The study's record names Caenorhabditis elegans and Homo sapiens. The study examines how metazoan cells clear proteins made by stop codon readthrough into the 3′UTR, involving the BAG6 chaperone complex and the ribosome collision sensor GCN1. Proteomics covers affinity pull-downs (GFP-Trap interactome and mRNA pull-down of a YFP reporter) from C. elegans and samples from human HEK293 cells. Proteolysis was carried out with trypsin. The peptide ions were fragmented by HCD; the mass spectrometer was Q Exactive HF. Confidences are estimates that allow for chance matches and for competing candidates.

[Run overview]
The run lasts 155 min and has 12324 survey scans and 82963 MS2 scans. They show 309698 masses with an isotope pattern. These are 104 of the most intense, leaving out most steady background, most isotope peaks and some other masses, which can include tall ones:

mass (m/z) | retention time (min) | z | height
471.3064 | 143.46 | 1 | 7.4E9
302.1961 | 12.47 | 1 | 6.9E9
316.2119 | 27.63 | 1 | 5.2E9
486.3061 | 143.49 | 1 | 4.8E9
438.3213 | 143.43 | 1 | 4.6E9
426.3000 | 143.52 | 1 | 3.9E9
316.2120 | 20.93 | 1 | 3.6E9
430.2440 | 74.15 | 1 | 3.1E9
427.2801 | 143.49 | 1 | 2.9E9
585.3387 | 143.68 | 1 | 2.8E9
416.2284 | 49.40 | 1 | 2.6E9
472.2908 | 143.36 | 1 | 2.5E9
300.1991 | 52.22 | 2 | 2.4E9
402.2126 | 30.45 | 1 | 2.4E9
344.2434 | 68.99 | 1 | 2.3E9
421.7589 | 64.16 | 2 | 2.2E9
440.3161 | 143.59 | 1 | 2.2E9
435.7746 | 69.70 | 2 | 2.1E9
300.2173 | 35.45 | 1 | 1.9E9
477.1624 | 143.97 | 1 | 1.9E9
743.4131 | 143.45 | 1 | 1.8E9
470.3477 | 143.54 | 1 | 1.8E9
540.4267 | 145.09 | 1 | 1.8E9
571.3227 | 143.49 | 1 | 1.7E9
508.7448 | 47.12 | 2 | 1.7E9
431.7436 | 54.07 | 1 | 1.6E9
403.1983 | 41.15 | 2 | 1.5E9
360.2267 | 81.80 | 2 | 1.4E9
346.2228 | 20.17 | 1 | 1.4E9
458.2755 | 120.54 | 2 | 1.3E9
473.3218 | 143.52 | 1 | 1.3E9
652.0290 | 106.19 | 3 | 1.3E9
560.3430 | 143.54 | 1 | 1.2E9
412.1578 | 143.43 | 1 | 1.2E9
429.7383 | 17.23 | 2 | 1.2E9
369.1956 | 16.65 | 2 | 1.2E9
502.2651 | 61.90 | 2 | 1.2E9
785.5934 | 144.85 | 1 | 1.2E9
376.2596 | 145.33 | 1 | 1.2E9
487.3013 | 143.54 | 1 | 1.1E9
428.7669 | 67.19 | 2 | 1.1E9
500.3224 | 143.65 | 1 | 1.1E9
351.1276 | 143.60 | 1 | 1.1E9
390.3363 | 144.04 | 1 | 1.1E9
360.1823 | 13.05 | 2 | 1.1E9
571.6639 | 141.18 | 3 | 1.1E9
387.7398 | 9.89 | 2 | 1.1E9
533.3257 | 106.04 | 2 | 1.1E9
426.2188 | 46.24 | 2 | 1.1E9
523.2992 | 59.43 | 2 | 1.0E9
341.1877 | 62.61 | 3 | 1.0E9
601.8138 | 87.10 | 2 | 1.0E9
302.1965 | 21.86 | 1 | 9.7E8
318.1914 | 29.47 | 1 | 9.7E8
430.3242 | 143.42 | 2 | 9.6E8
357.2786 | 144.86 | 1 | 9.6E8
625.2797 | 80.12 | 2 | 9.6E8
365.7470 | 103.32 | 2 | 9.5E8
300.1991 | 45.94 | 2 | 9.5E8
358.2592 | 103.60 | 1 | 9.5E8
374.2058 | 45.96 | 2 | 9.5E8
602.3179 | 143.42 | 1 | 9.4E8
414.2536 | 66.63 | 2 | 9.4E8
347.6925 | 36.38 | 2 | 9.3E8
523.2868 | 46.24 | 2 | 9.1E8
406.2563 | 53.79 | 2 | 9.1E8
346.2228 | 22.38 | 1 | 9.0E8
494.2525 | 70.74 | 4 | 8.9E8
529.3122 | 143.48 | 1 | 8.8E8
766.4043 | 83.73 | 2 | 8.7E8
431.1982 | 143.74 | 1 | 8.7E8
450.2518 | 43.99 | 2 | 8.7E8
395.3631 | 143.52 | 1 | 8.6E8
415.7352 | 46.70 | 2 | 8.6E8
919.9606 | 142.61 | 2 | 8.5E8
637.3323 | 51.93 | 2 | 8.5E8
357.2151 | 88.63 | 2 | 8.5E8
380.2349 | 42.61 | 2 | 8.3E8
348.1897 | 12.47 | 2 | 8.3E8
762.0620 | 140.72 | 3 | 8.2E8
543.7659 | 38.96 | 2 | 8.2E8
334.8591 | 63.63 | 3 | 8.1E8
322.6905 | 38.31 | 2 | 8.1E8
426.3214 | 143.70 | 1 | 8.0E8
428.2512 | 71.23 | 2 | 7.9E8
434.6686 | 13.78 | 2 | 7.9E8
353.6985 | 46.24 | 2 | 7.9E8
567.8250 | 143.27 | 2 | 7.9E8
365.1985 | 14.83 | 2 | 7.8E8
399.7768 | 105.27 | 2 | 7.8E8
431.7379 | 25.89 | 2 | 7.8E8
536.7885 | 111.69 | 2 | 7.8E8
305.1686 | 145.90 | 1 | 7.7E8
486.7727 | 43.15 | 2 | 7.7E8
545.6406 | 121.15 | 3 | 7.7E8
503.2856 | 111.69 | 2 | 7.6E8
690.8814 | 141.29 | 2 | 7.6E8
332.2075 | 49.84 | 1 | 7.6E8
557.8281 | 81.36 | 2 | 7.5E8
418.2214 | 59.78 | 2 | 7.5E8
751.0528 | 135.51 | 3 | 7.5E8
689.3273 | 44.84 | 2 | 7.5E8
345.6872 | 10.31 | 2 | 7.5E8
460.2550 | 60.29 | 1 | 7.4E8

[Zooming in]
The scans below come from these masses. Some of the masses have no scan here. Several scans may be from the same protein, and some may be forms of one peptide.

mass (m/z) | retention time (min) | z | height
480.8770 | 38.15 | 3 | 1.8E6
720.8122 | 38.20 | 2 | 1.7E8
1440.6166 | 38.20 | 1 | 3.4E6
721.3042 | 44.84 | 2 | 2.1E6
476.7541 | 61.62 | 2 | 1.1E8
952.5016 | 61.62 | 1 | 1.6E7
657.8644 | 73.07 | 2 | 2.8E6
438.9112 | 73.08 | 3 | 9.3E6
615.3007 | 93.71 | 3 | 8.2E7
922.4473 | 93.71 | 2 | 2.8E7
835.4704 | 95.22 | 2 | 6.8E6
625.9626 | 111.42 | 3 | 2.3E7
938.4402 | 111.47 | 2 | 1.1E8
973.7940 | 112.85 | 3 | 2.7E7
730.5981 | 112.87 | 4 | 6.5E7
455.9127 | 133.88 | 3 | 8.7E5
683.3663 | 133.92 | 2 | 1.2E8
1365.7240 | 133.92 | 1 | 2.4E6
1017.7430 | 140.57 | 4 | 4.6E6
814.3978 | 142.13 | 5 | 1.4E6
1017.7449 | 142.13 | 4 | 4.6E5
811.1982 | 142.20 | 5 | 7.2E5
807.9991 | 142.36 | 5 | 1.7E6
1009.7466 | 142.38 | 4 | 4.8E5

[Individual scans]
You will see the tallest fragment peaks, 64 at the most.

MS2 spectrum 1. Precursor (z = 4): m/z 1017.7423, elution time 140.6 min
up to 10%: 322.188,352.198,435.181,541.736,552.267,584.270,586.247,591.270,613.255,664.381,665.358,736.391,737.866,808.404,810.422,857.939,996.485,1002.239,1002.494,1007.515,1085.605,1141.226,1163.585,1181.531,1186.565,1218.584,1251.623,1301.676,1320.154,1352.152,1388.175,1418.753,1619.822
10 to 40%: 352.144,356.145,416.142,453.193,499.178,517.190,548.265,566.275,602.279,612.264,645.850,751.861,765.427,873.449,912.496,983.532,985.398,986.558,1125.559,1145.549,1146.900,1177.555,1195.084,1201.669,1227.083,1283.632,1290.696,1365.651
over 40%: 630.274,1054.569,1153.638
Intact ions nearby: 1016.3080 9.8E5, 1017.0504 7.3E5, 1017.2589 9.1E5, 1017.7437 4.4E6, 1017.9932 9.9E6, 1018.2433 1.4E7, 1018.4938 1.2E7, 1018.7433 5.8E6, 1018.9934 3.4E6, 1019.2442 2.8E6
Ion assignments:
  664.381 y5
  765.427 y6
  912.496 y7
  983.532 y8
  1054.569 y9
  1153.638 y10
  1290.696 y11
  645.850 y11++
  1418.753 y12
  1619.822 y14
  810.422 y14++
  996.485 y17++
  1177.555 y20++
  1227.083 y21++
  1283.632 y22++
  1352.152 y23++
  1146.900 y30+++
  416.142 b3
  517.190 b4
  630.274 b5
  541.736 b9++
  1181.531 b10
  591.270 b10++
  1365.651 b12
  751.861 b13++
  808.404 b14++
  857.939 b15++
  1145.549 y20-CH4SO++
  1195.084 y21-CH4SO++
  1251.623 y22-CH4SO++
  1320.154 y23-CH4SO++
  352.144 b3-CH4SO
  453.193 b4-CH4SO
  499.178 b4-H2O
  566.275 b5-CH4SO
  612.264 b5-H2O
  602.279 a5
  322.188 int. LAH
  352.198 int. HTI
  356.145 int. PEE
  552.267 int. PEEPV
Candidate peptides:
1. M[Oxidation]MHTIPEEPVLAHIVSQM[Oxidation]ENESNQHVAAFTYNVLR (0.60)
2. MM[Oxidation]HTIPEEPVLAHIVSQM[Oxidation]ENESNQHVAAFTYNVLR (0.35)
The peaks do not settle the modification site.
Source protein: Vitellogenin-5 (vit-5, P06125) (or a close relative)

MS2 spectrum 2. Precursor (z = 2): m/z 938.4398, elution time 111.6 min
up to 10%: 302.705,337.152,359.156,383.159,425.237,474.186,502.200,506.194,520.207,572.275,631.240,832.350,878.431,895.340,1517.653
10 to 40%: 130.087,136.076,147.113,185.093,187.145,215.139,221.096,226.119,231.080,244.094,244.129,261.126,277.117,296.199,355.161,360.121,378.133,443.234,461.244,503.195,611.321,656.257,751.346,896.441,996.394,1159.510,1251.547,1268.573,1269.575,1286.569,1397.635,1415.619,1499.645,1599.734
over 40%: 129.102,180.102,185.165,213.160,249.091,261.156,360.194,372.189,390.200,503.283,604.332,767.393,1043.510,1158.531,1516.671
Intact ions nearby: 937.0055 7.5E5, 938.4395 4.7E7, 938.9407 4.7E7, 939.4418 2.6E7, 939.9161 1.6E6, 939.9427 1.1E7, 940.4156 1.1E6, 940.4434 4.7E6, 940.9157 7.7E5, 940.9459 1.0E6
Ion assignments:
  147.113 y1
  261.156 y2
  390.200 y3
  503.283 y4
  604.332 y5
  767.393 y6
  896.441 y7
  1043.510 y8
  1158.531 y9
  1286.569 y10
  1415.619 y11
  1516.671 y12
  832.350 y13++
  213.160 b2
  360.194 b3
  461.244 b4
  129.102 y1-H2O
  130.087 y1-NH3
  244.129 y2-NH3
  372.189 y3-H2O
  878.431 y7-H2O
  1268.573 y10-H2O
  1269.575 y10-NH3
  1397.635 y11-H2O
  1499.645 y12-NH3
  296.199 b3-CH4SO
  443.234 b4-H2O
  572.275 b5-H2O
  185.165 a2
  187.145 int. TL-CO
  215.139 int. TL
  221.096 int. M[Oxidation]T-CO
  231.080 int. M[Oxidation]T-H2O
  244.094 int. QD
  249.091 int. M[Oxidation]T
  261.126 int. LM[Oxidation]
  277.117 int. FE
  359.156 int. TEQ
  360.121 int. M[Oxidation]TE-H2O
  378.133 int. M[Oxidation]TE
  474.186 int. TEQD
  506.194 int. M[Oxidation]TEQ
  520.207 int. EQDF
  136.076 immonium Y
Candidate peptides:
1. VLM[Oxidation]TEQDFEYTLENK (0.99)
Source protein: Vitellogenin-5 (vit-5, P06125)

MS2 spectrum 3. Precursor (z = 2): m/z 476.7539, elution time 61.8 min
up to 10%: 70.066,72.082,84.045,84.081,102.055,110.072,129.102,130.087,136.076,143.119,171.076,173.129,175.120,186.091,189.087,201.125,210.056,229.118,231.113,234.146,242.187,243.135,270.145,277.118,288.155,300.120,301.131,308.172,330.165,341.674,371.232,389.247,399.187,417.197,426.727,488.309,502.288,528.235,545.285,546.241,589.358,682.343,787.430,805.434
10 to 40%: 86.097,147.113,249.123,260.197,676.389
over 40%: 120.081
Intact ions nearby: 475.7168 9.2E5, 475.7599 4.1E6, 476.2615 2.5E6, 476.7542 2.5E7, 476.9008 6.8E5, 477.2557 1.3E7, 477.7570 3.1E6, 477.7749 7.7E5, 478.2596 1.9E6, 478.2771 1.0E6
Ion assignments:
  147.113 y1
  260.197 y2
  488.309 y4
  589.358 y5
  676.389 y6
  805.434 y7
  277.118 b2
  129.102 y1-H2O
  130.087 y1-NH3
  242.187 y2-H2O
  371.232 y3-H2O
  787.430 y7-H2O
  249.123 a2
  171.076 int. ST-H2O
  173.129 int. TV-CO
  189.087 int. ST
  201.125 int. TV
  229.118 int. VE
  243.135 int. EL
  270.145 int. STV-H2O
  288.155 int. STV
  330.165 int. TVE
  417.197 int. ESTV
  72.082 immonium V
  84.045 immonium E-H2O
  84.081 immonium K-NH3
  86.097 immonium L/I
  102.055 immonium E
  120.081 immonium F
Candidate peptides:
1. FESTVELK (0.99)
Source protein: Vitellogenin-5 (vit-5, P06125) (or a close relative)

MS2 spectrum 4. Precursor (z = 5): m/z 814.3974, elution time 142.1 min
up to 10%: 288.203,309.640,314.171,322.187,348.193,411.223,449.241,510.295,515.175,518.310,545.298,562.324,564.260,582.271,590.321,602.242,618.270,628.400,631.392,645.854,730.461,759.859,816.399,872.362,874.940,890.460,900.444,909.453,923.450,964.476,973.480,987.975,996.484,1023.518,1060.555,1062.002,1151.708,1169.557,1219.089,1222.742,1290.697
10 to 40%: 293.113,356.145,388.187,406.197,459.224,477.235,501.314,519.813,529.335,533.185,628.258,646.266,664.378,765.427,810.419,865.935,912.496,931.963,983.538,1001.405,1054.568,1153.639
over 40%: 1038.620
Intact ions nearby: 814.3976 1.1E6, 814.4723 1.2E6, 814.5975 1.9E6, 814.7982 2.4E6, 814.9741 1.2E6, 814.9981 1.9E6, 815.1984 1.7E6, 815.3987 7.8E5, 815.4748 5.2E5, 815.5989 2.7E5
Ion assignments:
  288.203 y2
  501.314 y4
  664.378 y5
  765.427 y6
  912.496 y7
  983.538 y8
  1054.568 y9
  1153.639 y10
  1290.697 y11
  645.854 y11++
  810.419 y14++
  874.940 y15++
  931.963 y16++
  996.484 y17++
  1062.002 y18++
  1169.557 y20++
  1219.089 y21++
  533.185 b4
  646.266 b5
  872.362 b7
  1001.405 b8
  759.859 b13++
  816.399 b14++
  865.935 b15++
  909.453 b16++
  973.480 b17++
  923.450 y16-NH3++
  987.975 y17-NH3++
  515.175 b4-H2O
  582.271 b5-CH4SO
  628.258 b5-H2O
  900.444 b16-H2O++
  964.476 b17-H2O++
  322.187 int. LAH
  356.145 int. PEE
  518.310 int. PVLAH
  631.392 int. PVLAHI
Candidate peptides:
1. M[Oxidation]M[Oxidation]HTIPEEPVLAHIVSQMENESNQHVAAFTYNVLR (0.99)
Source protein: Vitellogenin-5 (vit-5, P06125) (or a close relative)
Likely also present: EYLALPAEIVPATIK (2+, m/z 814.47): b2 293.113, b3 406.197, b4 477.235, y5 529.335, b5 590.321, y6 628.400, y10 1038.620, y11 1151.708, y12 1222.742

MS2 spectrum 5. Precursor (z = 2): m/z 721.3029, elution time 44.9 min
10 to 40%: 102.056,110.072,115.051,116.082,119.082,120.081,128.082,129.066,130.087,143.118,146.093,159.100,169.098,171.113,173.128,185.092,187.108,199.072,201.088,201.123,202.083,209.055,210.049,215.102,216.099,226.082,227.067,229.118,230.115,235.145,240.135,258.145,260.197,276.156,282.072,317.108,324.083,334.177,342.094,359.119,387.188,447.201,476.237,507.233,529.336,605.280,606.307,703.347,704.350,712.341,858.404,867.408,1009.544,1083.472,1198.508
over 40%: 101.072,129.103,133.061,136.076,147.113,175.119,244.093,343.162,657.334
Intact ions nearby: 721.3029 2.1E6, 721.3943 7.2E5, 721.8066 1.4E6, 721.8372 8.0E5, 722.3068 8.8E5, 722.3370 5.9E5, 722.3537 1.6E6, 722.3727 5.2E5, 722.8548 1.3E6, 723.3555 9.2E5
Ion assignments:
  147.113 y1
  276.156 y2
  476.237 y4
  605.280 y5
  704.350 y6
  867.408 y7
  1083.472 y9
  1198.508 y10
  244.093 b2
  359.119 b3
  129.103 y1-H2O
  130.087 y1-NH3
  258.145 y2-H2O
  387.188 y3-H2O
  226.082 b2-H2O
  227.067 b2-NH3
  342.094 b3-NH3
  216.099 a2
  102.056 immonium E
  136.076 immonium Y
Candidate peptides:
1. NQ[Deamidated]DSEYVEAEEK (0.55)
2. N[Deamidated]QDSEYVEAEEK (0.45)
The peaks do not settle the modification site.
Source protein: Vitellogenin-5 (vit-5, P06125) (or a close relative)

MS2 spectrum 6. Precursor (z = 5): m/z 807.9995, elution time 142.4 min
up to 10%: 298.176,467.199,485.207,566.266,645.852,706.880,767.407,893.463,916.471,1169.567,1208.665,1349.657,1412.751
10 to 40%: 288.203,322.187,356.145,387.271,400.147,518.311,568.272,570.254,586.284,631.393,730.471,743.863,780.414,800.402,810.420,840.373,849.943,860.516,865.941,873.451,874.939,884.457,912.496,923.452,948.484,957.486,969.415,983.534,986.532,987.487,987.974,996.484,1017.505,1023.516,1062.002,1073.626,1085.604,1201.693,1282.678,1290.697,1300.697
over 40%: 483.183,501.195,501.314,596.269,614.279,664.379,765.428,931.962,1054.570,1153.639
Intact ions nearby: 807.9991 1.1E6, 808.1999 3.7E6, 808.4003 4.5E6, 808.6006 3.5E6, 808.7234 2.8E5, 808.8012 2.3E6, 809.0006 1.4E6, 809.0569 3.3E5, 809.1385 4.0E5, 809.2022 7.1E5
Compared with scan 4, the neutral mass is about 31.99 Da lighter. Shared peaks include scan 4's y10, y11, y11++, y14++, y15++, y16++, y17++ and y18++. Shifted by that mass, divided by the ion's charge: that scan's b4 to 501.195, b5 to 614.279, b7 to 840.373, b8 to 969.415, b13++ to 743.863.
Ion assignments:
  288.203 y2
  387.271 y3
  501.314 y4
  664.379 y5
  765.428 y6
  912.496 y7
  983.534 y8
  1054.570 y9
  1153.639 y10
  1290.697 y11
  645.852 y11++
  810.420 y14++
  874.939 y15++
  931.962 y16++
  996.484 y17++
  1062.002 y18++
  400.147 b3
  501.195 b4
  614.279 b5
  840.373 b7
  969.415 b8
  485.207 b8++
  1349.657 b12
  743.863 b13++
  800.402 b14++
  849.943 b15++
  893.463 b16++
  957.486 b17++
  865.941 y15-H2O++
  923.452 y16-NH3++
  987.487 y17-H2O++
  987.974 y17-NH3++
  483.183 b4-H2O
  596.269 b5-H2O
  884.457 b16-H2O++
  948.484 b17-H2O++
  586.284 a5
  322.187 int. LAH
  356.145 int. PEE
  467.199 int. SNQH
  518.311 int. PVLAH
  631.393 int. PVLAHI
Candidate peptides:
1. MMHTIPEEPVLAHIVSQMENESNQHVAAFTYNVLR (0.99)
Source protein: Vitellogenin-5 (vit-5, P06125) (or a close relative)

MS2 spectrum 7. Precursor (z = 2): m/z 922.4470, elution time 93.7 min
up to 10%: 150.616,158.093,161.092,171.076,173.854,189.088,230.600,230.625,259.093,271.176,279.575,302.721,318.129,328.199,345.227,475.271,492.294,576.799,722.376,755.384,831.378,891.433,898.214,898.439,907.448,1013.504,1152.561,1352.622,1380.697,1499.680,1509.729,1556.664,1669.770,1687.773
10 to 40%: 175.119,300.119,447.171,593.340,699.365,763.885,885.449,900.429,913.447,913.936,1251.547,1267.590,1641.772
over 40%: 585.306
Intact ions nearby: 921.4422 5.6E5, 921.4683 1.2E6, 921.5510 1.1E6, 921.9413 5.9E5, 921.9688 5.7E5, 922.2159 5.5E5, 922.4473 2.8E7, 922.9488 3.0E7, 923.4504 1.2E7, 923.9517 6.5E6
Ion assignments:
  175.119 y1
  345.227 y3
  492.294 y4
  593.340 y5
  722.376 y6
  885.449 y7
  1013.504 y8
  585.306 y9++
  699.365 y11++
  763.885 y12++
  189.088 b2
  318.129 b3
  447.171 b4
  831.378 b7
  1251.547 b10
  1499.680 b12
  1556.664 b13
  1669.770 b14
  158.093 y1-NH3
  271.176 y2-NH3
  328.199 y3-NH3
  475.271 y4-NH3
  1152.561 y9-NH3
  576.799 y9-NH3++
  1267.590 y10-NH3
  1380.697 y11-NH3
  1509.729 y12-NH3
  171.076 b2-H2O
  300.119 b3-H2O
  161.092 a2
  1641.772 a14
  913.447 prec-H2O++
  913.936 prec-NH3++
  259.093 int. EE
Candidate peptides:
1. STEEIDRQYETFGLR (0.99)
Source protein: Vitellogenin-5 (vit-5, P06125) (or a close relative)

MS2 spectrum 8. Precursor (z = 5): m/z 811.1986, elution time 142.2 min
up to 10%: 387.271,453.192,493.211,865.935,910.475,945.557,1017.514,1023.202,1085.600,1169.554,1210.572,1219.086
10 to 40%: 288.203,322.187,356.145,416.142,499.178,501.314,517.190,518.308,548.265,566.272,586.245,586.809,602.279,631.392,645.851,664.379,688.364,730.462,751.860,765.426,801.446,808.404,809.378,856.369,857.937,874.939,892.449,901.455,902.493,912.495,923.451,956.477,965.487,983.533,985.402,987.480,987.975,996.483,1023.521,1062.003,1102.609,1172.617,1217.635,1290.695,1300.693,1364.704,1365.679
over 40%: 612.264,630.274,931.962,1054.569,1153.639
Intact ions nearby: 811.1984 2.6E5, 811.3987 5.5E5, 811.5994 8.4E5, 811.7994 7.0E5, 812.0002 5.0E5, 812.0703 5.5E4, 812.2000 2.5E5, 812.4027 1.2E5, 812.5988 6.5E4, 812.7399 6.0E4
Compared with scan 4, this peptide measures about 15.99 Da lighter. The peaks in common include scan 4's y11, y11++, y15++, y16++, y17++, y18++, y20++ and y21++. Moved by the same mass, divided by the ion's charge: scan 4's b4 to 517.190, b5 to 630.274, b7 to 856.369, b13++ to 751.860, b14++ to 808.404.
Ion assignments:
  288.203 y2
  387.271 y3
  501.314 y4
  664.379 y5
  765.426 y6
  912.495 y7
  983.533 y8
  1054.569 y9
  1153.639 y10
  1290.695 y11
  645.851 y11++
  874.939 y15++
  931.962 y16++
  996.483 y17++
  1062.003 y18++
  1169.554 y20++
  1219.086 y21++
  416.142 b3
  517.190 b4
  630.274 b5
  856.369 b7
  493.211 b8++
  751.860 b13++
  808.404 b14++
  857.937 b15++
  901.455 b16++
  965.487 b17++
  865.935 y15-H2O++
  923.451 y16-NH3++
  987.480 y17-H2O++
  987.975 y17-NH3++
  1210.572 y21-NH3++
  453.192 b4-CH4SO
  499.178 b4-H2O
  566.272 b5-CH4SO
  612.264 b5-H2O
  892.449 b16-H2O++
  956.477 b17-H2O++
  602.279 a5
  322.187 int. LAH
  356.145 int. PEE
  518.308 int. PVLAH
  631.392 int. PVLAHI
Candidate peptides:
1. M[Oxidation]MHTIPEEPVLAHIVSQMENESNQHVAAFTYNVLR (0.70)
2. MM[Oxidation]HTIPEEPVLAHIVSQMENESNQHVAAFTYNVLR (0.30)
The peaks do not settle the modification site.
Source protein: Vitellogenin-5 (vit-5, P06125) (or a close relative)

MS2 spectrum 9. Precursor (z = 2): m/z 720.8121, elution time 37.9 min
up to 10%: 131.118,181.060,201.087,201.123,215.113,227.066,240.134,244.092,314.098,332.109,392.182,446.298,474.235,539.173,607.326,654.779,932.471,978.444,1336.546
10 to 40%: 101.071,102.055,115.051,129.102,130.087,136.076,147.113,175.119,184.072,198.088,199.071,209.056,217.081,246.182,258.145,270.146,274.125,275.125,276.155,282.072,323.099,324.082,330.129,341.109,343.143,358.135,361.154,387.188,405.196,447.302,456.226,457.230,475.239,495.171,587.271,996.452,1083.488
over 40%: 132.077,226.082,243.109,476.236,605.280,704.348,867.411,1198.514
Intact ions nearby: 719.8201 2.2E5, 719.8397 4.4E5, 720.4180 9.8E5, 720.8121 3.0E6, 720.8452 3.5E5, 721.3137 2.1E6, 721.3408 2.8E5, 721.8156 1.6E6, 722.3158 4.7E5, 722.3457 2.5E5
Ion assignments:
  147.113 y1
  276.155 y2
  405.196 y3
  476.236 y4
  605.280 y5
  704.348 y6
  867.411 y7
  996.452 y8
  1083.488 y9
  1198.514 y10
  243.109 b2
  358.135 b3
  129.102 y1-H2O
  130.087 y1-NH3
  258.145 y2-H2O
  387.188 y3-H2O
  587.271 y5-H2O
  978.444 y8-H2O
  654.779 y11-H2O++
  226.082 b2-NH3
  341.109 b3-NH3
  215.113 a2
  199.071 int. SE-H2O
  201.087 int. EA
  217.081 int. SE
  244.092 int. QD
  314.098 int. DSE-H2O
  330.129 int. EAE
  332.109 int. DSE
  392.182 int. EYV
  495.171 int. DSEY
  101.071 immonium Q
  102.055 immonium E
  136.076 immonium Y
Candidate peptides:
1. NQDSEYVEAEEK (0.99)
Source protein: Vitellogenin-5 (vit-5, P06125) (or a close relative)

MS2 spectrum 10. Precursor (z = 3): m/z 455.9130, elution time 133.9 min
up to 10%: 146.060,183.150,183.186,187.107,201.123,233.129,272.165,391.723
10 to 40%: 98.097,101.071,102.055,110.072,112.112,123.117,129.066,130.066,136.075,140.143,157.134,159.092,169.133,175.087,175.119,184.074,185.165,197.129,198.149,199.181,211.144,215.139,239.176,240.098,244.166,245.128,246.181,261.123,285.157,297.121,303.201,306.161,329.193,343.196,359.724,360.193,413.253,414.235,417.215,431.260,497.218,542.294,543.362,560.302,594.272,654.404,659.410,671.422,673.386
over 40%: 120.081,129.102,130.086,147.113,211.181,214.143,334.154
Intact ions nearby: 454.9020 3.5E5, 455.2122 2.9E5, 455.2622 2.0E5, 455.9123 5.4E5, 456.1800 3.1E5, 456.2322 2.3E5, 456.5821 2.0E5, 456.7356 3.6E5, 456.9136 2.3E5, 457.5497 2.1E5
Ion assignments:
  147.113 y1
  246.181 y2
  303.201 y3
  431.260 y4
  560.302 y5
  673.386 y6
  334.154 b2
  497.218 b3
  594.272 b4
  129.102 y1-H2O
  130.086 y1-NH3
  413.253 y4-H2O
  414.235 y4-NH3
  542.294 y5-H2O
  306.161 a2
  285.157 int. QGV
  360.193 int. YPV
  101.071 immonium Q
  102.055 immonium E
  120.081 immonium F
  136.075 immonium Y
  159.092 immonium W
Candidate peptides:
1. FWYPVIEQGVK (0.99)
Source protein: Vitellogenin-5 (vit-5, P06125) (or a close relative)

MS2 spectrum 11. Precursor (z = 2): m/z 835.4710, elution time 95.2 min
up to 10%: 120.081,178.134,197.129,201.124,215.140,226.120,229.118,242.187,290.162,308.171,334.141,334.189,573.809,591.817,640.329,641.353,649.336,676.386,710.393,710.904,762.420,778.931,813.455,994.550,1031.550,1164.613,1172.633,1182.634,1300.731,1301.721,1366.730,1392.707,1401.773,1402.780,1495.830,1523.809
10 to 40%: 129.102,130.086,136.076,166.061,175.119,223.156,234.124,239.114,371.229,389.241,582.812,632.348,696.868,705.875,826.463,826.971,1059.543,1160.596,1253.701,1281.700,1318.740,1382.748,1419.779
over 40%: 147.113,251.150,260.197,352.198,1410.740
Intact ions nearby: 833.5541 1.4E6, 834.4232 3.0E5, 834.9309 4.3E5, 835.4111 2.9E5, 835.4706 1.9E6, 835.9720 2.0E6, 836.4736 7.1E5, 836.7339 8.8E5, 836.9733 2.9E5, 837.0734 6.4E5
Compared with scan 3, the neutral mass is about 717.43 Da heavier. Recurring here: that scan's y1, y2 and y6. Shifted by that mass: scan 3's b2 to 994.550 (b8 here).
Ion assignments:
  147.113 y1
  260.197 y2
  389.241 y3
  676.386 y6
  1318.740 y11
  1419.779 y12
  710.393 y12++
  778.931 y13++
  251.150 b2
  352.198 b3
  994.550 b8
  1182.634 b10
  591.817 b10++
  1281.700 b11
  641.353 b11++
  1410.740 b12
  705.875 b12++
  1523.809 b13
  762.420 b13++
  129.102 y1-H2O
  130.086 y1-NH3
  242.187 y2-H2O
  371.229 y3-H2O
  1300.731 y11-H2O
  1301.721 y11-NH3
  1401.773 y12-H2O
  334.189 b3-H2O
  1164.613 b10-H2O
  582.812 b10-H2O++
  632.348 b11-H2O++
  696.868 b12-H2O++
  223.156 a2
  1253.701 a11
  1382.748 a12
  1495.830 a13
  826.463 prec-H2O++
  201.124 int. TV
  229.118 int. VE
  239.114 int. HT
  120.081 immonium F
  826.971 prec-H2O++ iso1
  1402.780 y12-H2O iso1
Candidate peptides:
1. LHTPLRFESTVELK (0.99)
Source protein: Vitellogenin-5 (vit-5, P06125) (or a close relative)

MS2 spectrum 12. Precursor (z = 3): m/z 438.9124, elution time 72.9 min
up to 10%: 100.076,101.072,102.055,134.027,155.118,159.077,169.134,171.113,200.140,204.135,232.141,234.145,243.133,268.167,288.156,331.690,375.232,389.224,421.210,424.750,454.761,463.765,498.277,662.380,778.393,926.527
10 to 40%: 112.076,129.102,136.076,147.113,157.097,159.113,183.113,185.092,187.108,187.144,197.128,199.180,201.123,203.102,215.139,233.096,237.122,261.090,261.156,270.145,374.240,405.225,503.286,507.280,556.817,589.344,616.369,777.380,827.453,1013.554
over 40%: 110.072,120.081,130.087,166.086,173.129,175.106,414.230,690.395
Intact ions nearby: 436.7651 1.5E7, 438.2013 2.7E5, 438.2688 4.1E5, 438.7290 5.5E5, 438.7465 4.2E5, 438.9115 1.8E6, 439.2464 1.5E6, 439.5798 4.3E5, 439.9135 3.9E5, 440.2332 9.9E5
Ion assignments:
  166.086 y1
  237.122 y2
  589.344 y5
  690.395 y6
  827.453 y7
  414.230 y7++
  926.527 y8
  463.765 y8++
  1013.554 y9
  507.280 y9++
  556.817 y10++
  203.102 b2
  405.225 y7-H2O++
  454.761 y8-H2O++
  498.277 y9-H2O++
  185.092 b2-H2O
  175.106 a2
  159.113 int. VS-CO
  169.134 int. PV-CO
  171.113 int. VA
  173.129 int. TV-CO
  183.113 int. TV-H2O
  187.108 int. VS
  197.128 int. PV
  201.123 int. TV
  268.167 int. PVA
  270.145 int. TVS-H2O
  288.156 int. TVS
  110.072 immonium H
  120.081 immonium F
Candidate peptides:
1. TTVSVHTRPVAF (0.99)
Source protein: Vitellogenin-5 (vit-5, P06125) (or a close relative)

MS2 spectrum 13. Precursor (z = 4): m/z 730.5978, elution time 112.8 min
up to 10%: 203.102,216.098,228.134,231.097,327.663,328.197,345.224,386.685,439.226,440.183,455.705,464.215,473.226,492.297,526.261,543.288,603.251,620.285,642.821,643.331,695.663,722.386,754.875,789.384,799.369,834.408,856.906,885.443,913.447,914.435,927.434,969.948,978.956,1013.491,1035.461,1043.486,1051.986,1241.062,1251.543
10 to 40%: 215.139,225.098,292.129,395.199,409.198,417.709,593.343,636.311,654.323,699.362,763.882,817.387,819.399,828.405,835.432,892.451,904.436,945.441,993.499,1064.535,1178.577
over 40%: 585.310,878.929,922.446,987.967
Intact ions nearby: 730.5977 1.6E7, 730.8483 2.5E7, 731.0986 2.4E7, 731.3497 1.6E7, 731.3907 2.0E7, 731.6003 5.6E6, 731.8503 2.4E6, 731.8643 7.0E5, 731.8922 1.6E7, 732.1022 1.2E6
Relative to scan 7, the neutral mass is about 1075.48 Da heavier. Recurring here: scan 7's y4, y5, y6, y7, y8, y9++, y11++ and y12++.
Ion assignments:
  345.224 y3
  492.297 y4
  593.343 y5
  722.386 y6
  885.443 y7
  1013.491 y8
  585.310 y9++
  642.821 y10++
  699.362 y11++
  763.882 y12++
  828.405 y13++
  878.929 y14++
  922.446 y15++
  987.967 y16++
  1051.986 y17++
  1241.062 y20++
  215.139 b2
  439.226 b4
  526.261 b5
  654.323 b6
  327.663 b6++
  817.387 b7
  409.198 b7++
  945.441 b8
  473.226 b8++
  328.197 y3-NH3
  754.875 y12-H2O++
  819.399 y13-H2O++
  913.447 y15-H2O++
  978.956 y16-H2O++
  1043.486 y17-NH3++
  636.311 b6-H2O
  799.369 b7-H2O
  927.434 b8-H2O
  464.215 b8-H2O++
  789.384 a7
  203.102 int. TE-CO
  216.098 int. SQ
  225.098 int. SH
  231.097 int. TE
  292.129 int. QY
Candidate peptides:
1. TISHSQYQMSTEEIDRQYETFGLR (0.99)
Source protein: Vitellogenin-5 (vit-5, P06125) (or a close relative)
Likely also present: AVINATGPFTDSIR (2+, m/z 731.39): y7 835.432, y8 892.451, y9 993.499, y10 1064.535, y11 1178.577

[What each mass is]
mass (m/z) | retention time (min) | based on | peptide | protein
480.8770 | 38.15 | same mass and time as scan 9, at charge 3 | NQDSEYVEAEEK | vit-5 (or a close relative)
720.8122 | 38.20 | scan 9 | NQDSEYVEAEEK | vit-5 (or a close relative)
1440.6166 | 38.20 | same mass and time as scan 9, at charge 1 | NQDSEYVEAEEK | vit-5 (or a close relative)
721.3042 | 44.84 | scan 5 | NQ[Deamidated]DSEYVEAEEK (site uncertain) | vit-5 (or a close relative)
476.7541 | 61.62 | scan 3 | FESTVELK | vit-5 (or a close relative)
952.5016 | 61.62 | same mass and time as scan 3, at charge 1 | FESTVELK | vit-5 (or a close relative)
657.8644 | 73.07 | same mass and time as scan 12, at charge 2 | TTVSVHTRPVAF | vit-5 (or a close relative)
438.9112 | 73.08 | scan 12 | TTVSVHTRPVAF | vit-5 (or a close relative)
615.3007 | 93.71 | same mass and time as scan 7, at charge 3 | STEEIDRQYETFGLR | vit-5 (or a close relative)
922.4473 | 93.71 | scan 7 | STEEIDRQYETFGLR | vit-5 (or a close relative)
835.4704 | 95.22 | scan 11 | LHTPLRFESTVELK | vit-5 (or a close relative)
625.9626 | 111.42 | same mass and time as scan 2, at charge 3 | VLM[Oxidation]TEQDFEYTLENK | vit-5
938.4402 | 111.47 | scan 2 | VLM[Oxidation]TEQDFEYTLENK | vit-5
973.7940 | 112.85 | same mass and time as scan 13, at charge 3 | TISHSQYQMSTEEIDRQYETFGLR | vit-5 (or a close relative)
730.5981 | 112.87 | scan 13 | TISHSQYQMSTEEIDRQYETFGLR | vit-5 (or a close relative)
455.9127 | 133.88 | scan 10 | FWYPVIEQGVK | vit-5 (or a close relative)
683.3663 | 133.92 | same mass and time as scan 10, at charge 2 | FWYPVIEQGVK | vit-5 (or a close relative)
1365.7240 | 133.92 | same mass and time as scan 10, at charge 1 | FWYPVIEQGVK | vit-5 (or a close relative)
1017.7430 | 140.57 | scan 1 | M[Oxidation]MHTIPEEPVLAHIVSQM[Oxidation]ENESNQHVAAFTYNVLR (site uncertain) | vit-5 (or a close relative)
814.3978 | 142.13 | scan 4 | M[Oxidation]M[Oxidation]HTIPEEPVLAHIVSQMENESNQHVAAFTYNVLR | vit-5 (or a close relative)
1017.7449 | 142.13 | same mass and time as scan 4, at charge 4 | M[Oxidation]M[Oxidation]HTIPEEPVLAHIVSQMENESNQHVAAFTYNVLR | vit-5 (or a close relative)
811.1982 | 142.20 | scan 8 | M[Oxidation]MHTIPEEPVLAHIVSQMENESNQHVAAFTYNVLR (site uncertain) | vit-5 (or a close relative)
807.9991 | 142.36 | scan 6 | MMHTIPEEPVLAHIVSQMENESNQHVAAFTYNVLR | vit-5 (or a close relative)
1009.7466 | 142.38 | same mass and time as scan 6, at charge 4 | MMHTIPEEPVLAHIVSQMENESNQHVAAFTYNVLR | vit-5 (or a close relative)

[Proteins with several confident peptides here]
- Scans 1, 2, 3, 4, 5, 6, 7, 8, 9, 10, 11, 12 and 13: 9 peptides of Vitellogenin-5 (vit-5, P06125). These scans cover residues 583-617, 884-894, 901-914, 932-943, 949-984 and 1000-1014 of its 1603 residues. 8 of the peptides could also come from a close relative.